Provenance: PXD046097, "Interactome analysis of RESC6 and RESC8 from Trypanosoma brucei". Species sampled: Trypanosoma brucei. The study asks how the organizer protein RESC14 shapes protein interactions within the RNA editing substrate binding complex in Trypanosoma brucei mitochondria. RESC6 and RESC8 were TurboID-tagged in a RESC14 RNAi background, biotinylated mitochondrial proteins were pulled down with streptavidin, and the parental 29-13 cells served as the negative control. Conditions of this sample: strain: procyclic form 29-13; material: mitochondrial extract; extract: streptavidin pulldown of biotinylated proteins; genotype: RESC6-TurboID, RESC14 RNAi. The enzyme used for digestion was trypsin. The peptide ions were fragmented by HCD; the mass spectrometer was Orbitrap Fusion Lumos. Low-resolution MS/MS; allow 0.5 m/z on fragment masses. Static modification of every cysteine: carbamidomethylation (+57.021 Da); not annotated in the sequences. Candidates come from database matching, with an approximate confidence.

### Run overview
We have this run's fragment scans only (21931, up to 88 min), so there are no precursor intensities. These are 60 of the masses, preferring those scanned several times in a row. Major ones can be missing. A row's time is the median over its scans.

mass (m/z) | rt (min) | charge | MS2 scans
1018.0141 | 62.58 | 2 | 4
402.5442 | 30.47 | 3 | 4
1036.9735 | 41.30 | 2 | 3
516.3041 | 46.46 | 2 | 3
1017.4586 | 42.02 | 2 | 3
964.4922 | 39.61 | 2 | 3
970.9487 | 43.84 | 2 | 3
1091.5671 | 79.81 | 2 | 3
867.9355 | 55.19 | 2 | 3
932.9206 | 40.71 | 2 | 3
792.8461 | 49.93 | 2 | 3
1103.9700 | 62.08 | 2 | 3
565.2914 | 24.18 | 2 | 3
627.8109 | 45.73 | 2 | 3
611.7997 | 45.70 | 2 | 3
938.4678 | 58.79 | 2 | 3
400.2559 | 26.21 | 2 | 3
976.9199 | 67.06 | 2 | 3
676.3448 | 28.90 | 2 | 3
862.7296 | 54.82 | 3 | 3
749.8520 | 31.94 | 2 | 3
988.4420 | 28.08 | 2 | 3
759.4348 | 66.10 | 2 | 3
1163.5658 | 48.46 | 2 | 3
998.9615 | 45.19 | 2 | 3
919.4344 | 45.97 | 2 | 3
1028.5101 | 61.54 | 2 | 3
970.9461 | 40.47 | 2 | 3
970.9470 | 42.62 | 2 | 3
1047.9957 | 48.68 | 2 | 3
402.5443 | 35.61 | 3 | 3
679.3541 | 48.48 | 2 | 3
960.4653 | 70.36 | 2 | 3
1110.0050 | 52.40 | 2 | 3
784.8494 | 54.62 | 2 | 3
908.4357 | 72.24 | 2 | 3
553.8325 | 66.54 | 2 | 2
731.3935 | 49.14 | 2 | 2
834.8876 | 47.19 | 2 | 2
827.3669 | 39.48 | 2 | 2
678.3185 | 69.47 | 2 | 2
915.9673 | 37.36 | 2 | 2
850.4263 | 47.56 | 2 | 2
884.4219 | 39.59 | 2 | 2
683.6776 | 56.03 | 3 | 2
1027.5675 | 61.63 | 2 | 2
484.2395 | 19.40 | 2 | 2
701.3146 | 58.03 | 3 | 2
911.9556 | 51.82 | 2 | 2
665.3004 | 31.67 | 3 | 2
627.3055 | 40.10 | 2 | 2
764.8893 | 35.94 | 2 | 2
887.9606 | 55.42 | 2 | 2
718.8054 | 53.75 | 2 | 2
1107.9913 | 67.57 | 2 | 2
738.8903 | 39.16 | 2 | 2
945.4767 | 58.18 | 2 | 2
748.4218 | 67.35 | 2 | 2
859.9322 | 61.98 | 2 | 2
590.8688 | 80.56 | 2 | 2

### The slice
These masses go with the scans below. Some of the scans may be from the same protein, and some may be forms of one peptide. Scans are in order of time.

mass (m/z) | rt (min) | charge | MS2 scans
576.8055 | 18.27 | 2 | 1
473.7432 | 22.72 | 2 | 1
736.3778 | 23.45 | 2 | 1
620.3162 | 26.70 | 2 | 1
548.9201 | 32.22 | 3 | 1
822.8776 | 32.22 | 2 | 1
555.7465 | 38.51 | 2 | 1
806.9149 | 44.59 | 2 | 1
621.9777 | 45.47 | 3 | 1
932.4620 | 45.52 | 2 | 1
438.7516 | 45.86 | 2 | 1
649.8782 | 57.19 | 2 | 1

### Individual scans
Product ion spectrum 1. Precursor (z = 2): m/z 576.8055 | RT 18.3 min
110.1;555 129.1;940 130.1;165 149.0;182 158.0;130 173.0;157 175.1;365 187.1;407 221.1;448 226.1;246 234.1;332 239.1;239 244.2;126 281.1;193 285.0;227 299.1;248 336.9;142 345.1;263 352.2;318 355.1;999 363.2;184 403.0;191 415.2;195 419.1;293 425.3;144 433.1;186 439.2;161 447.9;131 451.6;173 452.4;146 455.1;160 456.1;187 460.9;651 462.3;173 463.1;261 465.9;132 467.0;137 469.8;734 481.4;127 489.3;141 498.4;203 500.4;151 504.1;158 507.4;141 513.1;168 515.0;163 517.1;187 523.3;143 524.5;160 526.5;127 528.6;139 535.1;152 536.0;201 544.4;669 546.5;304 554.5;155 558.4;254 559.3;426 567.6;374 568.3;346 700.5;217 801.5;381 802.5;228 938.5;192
What it could be:
1. TLHTVTHESK (99%)
Source protein: ATPase, putative (Tb07.21H15.520, Q57XR3)
Ion assignments: [(110.1, "imm. H"), (129.1, "y1-H2O"), (187.1, "a2"), (234.1, "y2"), (345.1, "y3-H2O"), (352.2, "b3"), (363.2, "y3"), (425.3, "a4"), (469.8, "y8 2+"), (500.4, "y4"), (526.5, "y9 2+"), (567.6, "p-H2O 2+"), (700.5, "y6"), (801.5, "y7"), (802.5, "y7 isotope"), (938.5, "y8")]

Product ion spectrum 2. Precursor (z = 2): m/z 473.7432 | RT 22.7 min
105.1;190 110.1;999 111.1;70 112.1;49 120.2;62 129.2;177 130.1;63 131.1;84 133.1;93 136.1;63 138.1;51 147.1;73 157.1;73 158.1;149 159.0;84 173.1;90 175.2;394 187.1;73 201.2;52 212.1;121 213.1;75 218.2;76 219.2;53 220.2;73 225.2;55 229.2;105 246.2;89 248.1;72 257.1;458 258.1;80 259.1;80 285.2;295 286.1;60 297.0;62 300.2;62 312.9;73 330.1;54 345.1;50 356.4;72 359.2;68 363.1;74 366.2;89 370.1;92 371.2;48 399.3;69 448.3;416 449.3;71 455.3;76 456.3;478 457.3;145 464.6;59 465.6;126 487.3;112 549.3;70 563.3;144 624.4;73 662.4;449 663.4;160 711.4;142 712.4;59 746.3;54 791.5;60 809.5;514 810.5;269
What it could be:
1. HFVDTATR (99%)
Source protein: 40S ribosomal protein S3 (Tb09.160.4450, Q38EW1)
Ion assignments: [(120.2, "imm. F"), (157.1, "y1-H2O"), (158.1, "y1-NH3"), (175.2, "y1"), (257.1, "a2"), (259.1, "y2-NH3"), (285.2, "b2"), (330.1, "y3-NH3"), (356.4, "a3"), (366.2, "b3-H2O"), (448.3, "y4"), (449.3, "y4 isotope"), (563.3, "y5"), (662.4, "y6"), (663.4, "y6 isotope"), (791.5, "y7-H2O"), (809.5, "y7"), (810.5, "y7 isotope")]

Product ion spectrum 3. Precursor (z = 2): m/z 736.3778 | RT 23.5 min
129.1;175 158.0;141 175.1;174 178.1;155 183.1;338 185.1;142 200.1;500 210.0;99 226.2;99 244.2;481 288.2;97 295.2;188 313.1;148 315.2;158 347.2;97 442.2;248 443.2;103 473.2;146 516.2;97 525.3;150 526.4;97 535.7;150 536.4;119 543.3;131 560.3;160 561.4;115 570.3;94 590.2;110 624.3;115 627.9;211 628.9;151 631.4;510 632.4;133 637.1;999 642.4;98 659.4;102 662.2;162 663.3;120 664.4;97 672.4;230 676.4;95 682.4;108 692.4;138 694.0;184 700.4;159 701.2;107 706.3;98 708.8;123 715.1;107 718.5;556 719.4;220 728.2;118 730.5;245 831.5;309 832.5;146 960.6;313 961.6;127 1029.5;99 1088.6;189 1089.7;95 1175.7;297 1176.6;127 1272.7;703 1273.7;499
What it could be:
1. AQPSQETVGTSAAPK (99%)
Source protein: Uncharacterized protein (Tb09.160.4580, Q38EV0)
Ion assignments: [(129.1, "y1-H2O"), (183.1, "b2-NH3"), (200.1, "b2"), (226.2, "y2-H2O"), (244.2, "y2"), (315.2, "y3"), (473.2, "y5"), (624.3, "b6-NH3"), (631.4, "y7"), (632.4, "y7 isotope"), (637.1, "y13 2+"), (730.5, "y8"), (831.5, "y9"), (832.5, "y9 isotope"), (960.6, "y10"), (961.6, "y10 isotope"), (1088.6, "y11"), (1089.7, "y11 isotope"), (1175.7, "y12"), (1176.6, "y12 isotope"), (1272.7, "y13"), (1273.7, "y13 isotope")]

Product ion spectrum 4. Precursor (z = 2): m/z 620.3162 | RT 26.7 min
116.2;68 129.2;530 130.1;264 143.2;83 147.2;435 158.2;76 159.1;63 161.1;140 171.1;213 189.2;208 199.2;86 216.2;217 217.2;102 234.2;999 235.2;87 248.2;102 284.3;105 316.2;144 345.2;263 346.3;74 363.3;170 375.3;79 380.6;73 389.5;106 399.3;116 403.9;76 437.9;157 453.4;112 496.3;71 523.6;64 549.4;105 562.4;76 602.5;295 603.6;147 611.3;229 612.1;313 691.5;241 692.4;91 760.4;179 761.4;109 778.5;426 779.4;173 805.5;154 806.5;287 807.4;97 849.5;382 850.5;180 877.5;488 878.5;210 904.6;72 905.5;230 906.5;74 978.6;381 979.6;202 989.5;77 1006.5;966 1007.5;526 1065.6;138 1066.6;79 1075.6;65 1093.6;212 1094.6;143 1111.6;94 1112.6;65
What it could be:
1. RLEYESVESK (99%)
Source protein: Uncharacterized protein (Tb10.70.3010, Q38BH6)
Ion assignments: [(129.2, "a1"), (147.2, "y1"), (216.2, "y2-H2O"), (234.2, "y2"), (345.2, "y3-H2O"), (363.3, "y3"), (399.3, "b3"), (549.4, "y5"), (562.4, "b4"), (611.3, "p-H2O 2+"), (691.5, "b5"), (692.4, "b5 isotope"), (760.4, "b6-H2O"), (778.5, "b6"), (779.4, "b6 isotope"), (877.5, "b7"), (878.5, "b7 isotope"), (989.5, "b8-NH3"), (1006.5, "b8"), (1007.5, "b8 isotope"), (1065.6, "y9-H2O or a9"), (1075.6, "b9-H2O"), (1093.6, "b9"), (1094.6, "b9 isotope")]

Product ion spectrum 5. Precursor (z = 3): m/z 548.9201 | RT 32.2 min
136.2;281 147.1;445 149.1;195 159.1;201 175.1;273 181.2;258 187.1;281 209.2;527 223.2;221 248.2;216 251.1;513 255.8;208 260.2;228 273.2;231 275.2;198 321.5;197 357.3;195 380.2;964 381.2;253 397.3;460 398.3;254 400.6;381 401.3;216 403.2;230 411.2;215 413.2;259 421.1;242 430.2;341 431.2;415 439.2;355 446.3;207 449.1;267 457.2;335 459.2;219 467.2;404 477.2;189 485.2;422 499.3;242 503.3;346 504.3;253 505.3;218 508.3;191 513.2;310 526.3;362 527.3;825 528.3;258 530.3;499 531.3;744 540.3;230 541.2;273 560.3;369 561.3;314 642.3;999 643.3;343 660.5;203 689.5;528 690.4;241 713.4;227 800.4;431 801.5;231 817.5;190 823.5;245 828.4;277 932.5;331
What it could be:
1. HAGNFDADQYEHLK (99%)
Source protein: AMP-dependent synthetase/ligase domain-containing protein (Tb06.4M18.120, Q584V5)
Ion assignments: [(136.2, "imm. Y"), (147.1, "y1"), (181.2, "a2"), (209.2, "b2"), (248.2, "b3-H2O"), (260.2, "y2"), (357.3, "b7 2+"), (380.2, "b4"), (381.2, "b4 isotope"), (397.3, "y3"), (467.2, "y7 2+"), (499.3, "a5"), (503.3, "y13 3+"), (508.3, "y4-H2O"), (526.3, "y4"), (527.3, "b5"), (528.3, "b5 isotope"), (642.3, "b6"), (643.3, "b6 isotope"), (689.5, "y5"), (713.4, "b7"), (817.5, "y6"), (828.4, "b8"), (932.5, "y7")]

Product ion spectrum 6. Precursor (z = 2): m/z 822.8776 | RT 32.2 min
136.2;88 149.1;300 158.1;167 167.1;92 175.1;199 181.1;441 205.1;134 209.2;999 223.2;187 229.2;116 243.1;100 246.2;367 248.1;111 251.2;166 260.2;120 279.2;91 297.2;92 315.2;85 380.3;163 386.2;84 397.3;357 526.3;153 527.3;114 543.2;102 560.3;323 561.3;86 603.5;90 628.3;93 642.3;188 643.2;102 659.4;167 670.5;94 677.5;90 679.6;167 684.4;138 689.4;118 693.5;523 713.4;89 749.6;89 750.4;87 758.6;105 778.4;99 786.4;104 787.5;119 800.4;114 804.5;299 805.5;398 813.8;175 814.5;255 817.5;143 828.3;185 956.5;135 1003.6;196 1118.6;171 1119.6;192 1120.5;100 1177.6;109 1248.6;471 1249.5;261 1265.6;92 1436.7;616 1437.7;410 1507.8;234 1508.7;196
The same neutral mass as scan 5, at another charge and at about the same time. The peaks in common include that scan's b6, b7, b8, y2, y3, y4, y5 and y6.
What it could be:
1. HAGNFDADQYEHLK (99%)
Source protein: AMP-dependent synthetase/ligase domain-containing protein (Tb06.4M18.120, Q584V5)
Ion assignments: [(136.2, "imm. Y"), (181.1, "a2"), (209.2, "b2"), (248.1, "b3-H2O"), (260.2, "y2"), (380.3, "b4"), (397.3, "y3"), (526.3, "y4"), (527.3, "b5"), (642.3, "b6"), (643.2, "b6 isotope"), (689.4, "y5"), (693.5, "b12 2+"), (713.4, "b7"), (800.4, "a8 or y6-NH3"), (813.8, "p-H2O 2+"), (817.5, "y6"), (828.3, "b8"), (956.5, "b9"), (1003.6, "y8"), (1118.6, "y9"), (1119.6, "b10"), (1120.5, "b10 isotope"), (1248.6, "b11"), (1249.5, "b11 isotope"), (1265.6, "y10"), (1436.7, "y12"), (1437.7, "y12 isotope"), (1507.8, "y13"), (1508.7, "y13 isotope")]

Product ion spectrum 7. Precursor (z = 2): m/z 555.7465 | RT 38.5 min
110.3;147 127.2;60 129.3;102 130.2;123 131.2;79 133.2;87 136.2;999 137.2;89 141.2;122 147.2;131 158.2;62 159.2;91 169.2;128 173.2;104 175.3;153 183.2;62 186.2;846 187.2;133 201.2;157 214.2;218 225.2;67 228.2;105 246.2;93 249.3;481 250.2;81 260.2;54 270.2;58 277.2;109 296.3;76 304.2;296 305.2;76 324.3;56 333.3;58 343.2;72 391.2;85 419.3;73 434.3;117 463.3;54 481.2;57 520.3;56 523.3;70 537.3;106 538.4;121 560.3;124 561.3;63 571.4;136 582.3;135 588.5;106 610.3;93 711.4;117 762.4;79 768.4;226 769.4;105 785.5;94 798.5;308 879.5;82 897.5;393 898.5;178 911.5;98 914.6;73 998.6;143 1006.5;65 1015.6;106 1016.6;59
What it could be:
1. NVEWYDER (95%)
Source protein: Uncharacterized protein (Tb10.70.3010, Q38BH6)
Ion assignments: [(136.2, "imm. Y"), (158.2, "y1-NH3"), (159.2, "imm. W"), (175.3, "y1"), (186.2, "a2"), (214.2, "b2"), (304.2, "y2"), (343.2, "b3"), (419.3, "y3"), (582.3, "y4"), (768.4, "y5"), (769.4, "y5 isotope"), (897.5, "y6"), (898.5, "y6 isotope")]

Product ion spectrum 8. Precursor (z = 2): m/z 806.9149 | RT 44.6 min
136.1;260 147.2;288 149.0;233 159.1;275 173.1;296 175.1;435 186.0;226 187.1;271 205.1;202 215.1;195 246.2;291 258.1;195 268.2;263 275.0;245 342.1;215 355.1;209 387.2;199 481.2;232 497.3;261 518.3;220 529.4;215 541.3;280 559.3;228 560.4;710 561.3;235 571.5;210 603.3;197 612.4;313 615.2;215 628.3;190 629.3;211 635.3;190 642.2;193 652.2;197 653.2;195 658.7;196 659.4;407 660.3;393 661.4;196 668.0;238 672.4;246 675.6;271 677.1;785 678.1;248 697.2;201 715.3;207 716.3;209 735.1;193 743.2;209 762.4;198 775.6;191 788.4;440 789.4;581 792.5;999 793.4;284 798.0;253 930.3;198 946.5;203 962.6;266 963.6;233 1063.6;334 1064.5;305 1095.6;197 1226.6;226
What it could be:
1. ATLTYTGLPQEYQK (99%)
Source protein: Uncharacterized protein (Tb04.2H8.1000, Q583W9)
Ion assignments: [(136.1, "imm. Y"), (147.2, "y1"), (173.1, "b2"), (268.2, "b3-H2O"), (387.2, "b4"), (792.5, "y6"), (793.4, "y6 isotope"), (798.0, "p-H2O 2+"), (962.6, "y8"), (1063.6, "y9"), (1226.6, "y10")]

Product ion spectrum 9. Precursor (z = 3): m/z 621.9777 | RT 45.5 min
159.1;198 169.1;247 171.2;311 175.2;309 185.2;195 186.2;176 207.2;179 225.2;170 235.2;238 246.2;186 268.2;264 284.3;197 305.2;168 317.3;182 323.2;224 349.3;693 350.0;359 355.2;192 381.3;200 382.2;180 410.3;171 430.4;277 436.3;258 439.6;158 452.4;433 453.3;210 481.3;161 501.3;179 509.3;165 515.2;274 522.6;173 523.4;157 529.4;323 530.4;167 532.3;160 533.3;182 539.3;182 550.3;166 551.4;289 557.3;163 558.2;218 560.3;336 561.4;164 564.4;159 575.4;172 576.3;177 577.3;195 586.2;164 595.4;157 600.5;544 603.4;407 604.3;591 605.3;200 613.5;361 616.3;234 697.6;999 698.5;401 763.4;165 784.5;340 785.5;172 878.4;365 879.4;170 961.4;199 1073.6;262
What it could be:
1. YAEHDFDTTSPAVLAVK (99%)
Source protein: Uncharacterized protein (TB927.1.1200, Q4GZ99)
Ion assignments: [(159.1, "y3 2+"), (207.2, "a2"), (235.2, "b2"), (246.2, "y2"), (317.3, "y3"), (349.3, "y7 2+"), (430.4, "y4"), (481.3, "b8-H2O 2+"), (501.3, "b4"), (529.4, "y5"), (551.4, "y11 2+"), (575.4, "b10-H2O 2+"), (600.5, "y6"), (616.3, "b5"), (697.6, "y7"), (698.5, "y7 isotope"), (763.4, "b6"), (784.5, "y8"), (785.5, "y8 isotope"), (878.4, "b7"), (879.4, "b7 isotope"), (961.4, "b8-H2O")]

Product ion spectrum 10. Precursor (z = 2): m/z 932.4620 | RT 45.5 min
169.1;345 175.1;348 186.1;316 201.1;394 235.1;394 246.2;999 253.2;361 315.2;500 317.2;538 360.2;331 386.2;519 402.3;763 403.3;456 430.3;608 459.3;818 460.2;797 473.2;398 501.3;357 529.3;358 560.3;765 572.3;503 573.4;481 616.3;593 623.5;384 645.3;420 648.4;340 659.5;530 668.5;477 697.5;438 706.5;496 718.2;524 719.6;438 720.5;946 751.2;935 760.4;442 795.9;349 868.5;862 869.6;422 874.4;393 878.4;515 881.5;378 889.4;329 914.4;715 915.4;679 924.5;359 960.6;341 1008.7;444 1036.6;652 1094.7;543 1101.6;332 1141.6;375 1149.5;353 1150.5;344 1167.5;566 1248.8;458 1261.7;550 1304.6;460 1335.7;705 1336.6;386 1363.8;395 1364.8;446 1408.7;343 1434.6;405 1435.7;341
Same neutral mass as scan 9, in a different charge state and at about the same time. Shared peaks include that scan's b4, b5, b7, y2, y3, y4, y5 and y7.
What it could be:
1. YAEHDFDTTSPAVLAVK (99%)
Source protein: Uncharacterized protein (TB927.1.1200, Q4GZ99)
Ion assignments: [(235.1, "b2"), (246.2, "y2"), (317.2, "y3"), (430.3, "y4"), (501.3, "b4"), (529.3, "y5"), (616.3, "b5"), (697.5, "y7"), (878.4, "b7"), (1101.6, "y11"), (1167.5, "b10"), (1248.8, "y12"), (1335.7, "b12"), (1336.6, "b12 isotope"), (1363.8, "y13"), (1434.6, "b13"), (1435.7, "b13 isotope")]

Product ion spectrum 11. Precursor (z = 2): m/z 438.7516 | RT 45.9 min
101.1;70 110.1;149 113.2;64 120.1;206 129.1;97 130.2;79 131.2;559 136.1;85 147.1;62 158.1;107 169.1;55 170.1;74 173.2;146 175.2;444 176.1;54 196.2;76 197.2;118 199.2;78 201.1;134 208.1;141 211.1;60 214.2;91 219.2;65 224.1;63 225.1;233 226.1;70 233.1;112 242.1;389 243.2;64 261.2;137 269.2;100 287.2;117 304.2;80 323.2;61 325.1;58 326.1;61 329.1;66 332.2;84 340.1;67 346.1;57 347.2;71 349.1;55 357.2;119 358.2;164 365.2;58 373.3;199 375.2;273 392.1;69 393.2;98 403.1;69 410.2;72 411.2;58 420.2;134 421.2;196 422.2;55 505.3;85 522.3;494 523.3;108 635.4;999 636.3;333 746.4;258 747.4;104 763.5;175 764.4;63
What it could be:
1. LQLFAER (99%)
Source protein: 40S ribosomal protein S3 (Tb09.160.4450, Q38EW1)
Ion assignments: [(120.1, "imm. F"), (158.1, "y1-NH3"), (175.2, "y1"), (214.2, "a2"), (224.1, "b2-H2O"), (225.1, "b2-NH3"), (242.1, "b2"), (287.2, "y2-NH3"), (304.2, "y2"), (358.2, "y3-NH3"), (375.2, "y3"), (505.3, "y4-NH3"), (522.3, "y4"), (523.3, "y4 isotope"), (635.4, "y5"), (636.3, "y5 isotope"), (746.4, "y6-NH3"), (747.4, "y6-NH3 isotope"), (763.5, "y6"), (764.4, "y6 isotope")]

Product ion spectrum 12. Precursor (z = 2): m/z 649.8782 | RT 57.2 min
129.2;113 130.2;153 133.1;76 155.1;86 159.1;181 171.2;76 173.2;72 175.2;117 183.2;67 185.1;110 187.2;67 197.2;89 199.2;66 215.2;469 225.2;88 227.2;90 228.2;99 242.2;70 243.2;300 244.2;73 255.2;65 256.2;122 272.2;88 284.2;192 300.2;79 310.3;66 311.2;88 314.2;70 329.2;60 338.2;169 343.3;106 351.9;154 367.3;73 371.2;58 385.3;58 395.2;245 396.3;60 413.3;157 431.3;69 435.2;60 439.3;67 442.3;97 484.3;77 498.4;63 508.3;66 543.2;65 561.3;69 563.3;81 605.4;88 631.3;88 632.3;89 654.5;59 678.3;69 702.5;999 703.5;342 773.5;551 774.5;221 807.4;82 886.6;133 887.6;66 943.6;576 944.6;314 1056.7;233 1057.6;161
What it could be:
1. ELLGLAPYVAPR (99%)
Source protein: Uncharacterized protein (Tb09.160.4580, Q38EV0)
Ion assignments: [(175.2, "y1"), (215.2, "a2"), (225.2, "b2-H2O"), (243.2, "b2"), (255.2, "y2-NH3"), (272.2, "y2"), (338.2, "b3-H2O"), (343.3, "y3"), (351.9, "y6 2+"), (385.3, "a4"), (395.2, "b4-H2O"), (413.3, "b4"), (442.3, "y4"), (498.4, "a5"), (508.3, "b5-H2O"), (605.4, "y5"), (702.5, "y6"), (703.5, "y6 isotope"), (773.5, "y7"), (774.5, "y7 isotope"), (886.6, "y8"), (887.6, "y8 isotope"), (943.6, "y9"), (944.6, "y9 isotope"), (1056.7, "y10"), (1057.6, "y10 isotope")]

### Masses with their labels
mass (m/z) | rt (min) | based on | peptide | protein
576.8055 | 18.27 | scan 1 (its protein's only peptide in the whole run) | TLHTVTHESK | Tb07.21H15.520 (rests on one peptide)
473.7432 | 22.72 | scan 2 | HFVDTATR | 40S ribosomal protein S3 (Q38EW1)
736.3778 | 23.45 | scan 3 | AQPSQETVGTSAAPK | Uncharacterized protein (Q38EV0)
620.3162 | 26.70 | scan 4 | RLEYESVESK | Uncharacterized protein (Q38BH6)
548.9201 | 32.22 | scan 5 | HAGNFDADQYEHLK | Tb06.4M18.120
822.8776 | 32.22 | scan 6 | HAGNFDADQYEHLK | Tb06.4M18.120
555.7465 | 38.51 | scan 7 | NVEWYDER | Uncharacterized protein (Q38BH6)
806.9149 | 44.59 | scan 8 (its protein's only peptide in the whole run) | ATLTYTGLPQEYQK | Uncharacterized protein (Q583W9) (rests on one peptide)
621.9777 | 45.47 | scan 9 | YAEHDFDTTSPAVLAVK | Uncharacterized protein (Q4GZ99)
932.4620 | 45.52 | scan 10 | YAEHDFDTTSPAVLAVK | Uncharacterized protein (Q4GZ99)
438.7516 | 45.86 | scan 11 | LQLFAER | 40S ribosomal protein S3 (Q38EW1)
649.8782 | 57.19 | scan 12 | ELLGLAPYVAPR | Uncharacterized protein (Q38EV0)

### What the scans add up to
- Scans 2 and 11: 2 peptides of 40S ribosomal protein S3 (Tb09.160.4450, Q38EW1). These scans cover residues 135-141 and 217-224 of its 266 residues.
- Scans 3 and 12: 2 peptides of Uncharacterized protein (Tb09.160.4580, Q38EV0). These scans cover residues 124-150 of its 508 residues.
- Scans 4 and 7: 2 peptides of Uncharacterized protein (Tb10.70.3010, Q38BH6). These scans cover residues 34-43 and 106-113 of its 120 residues.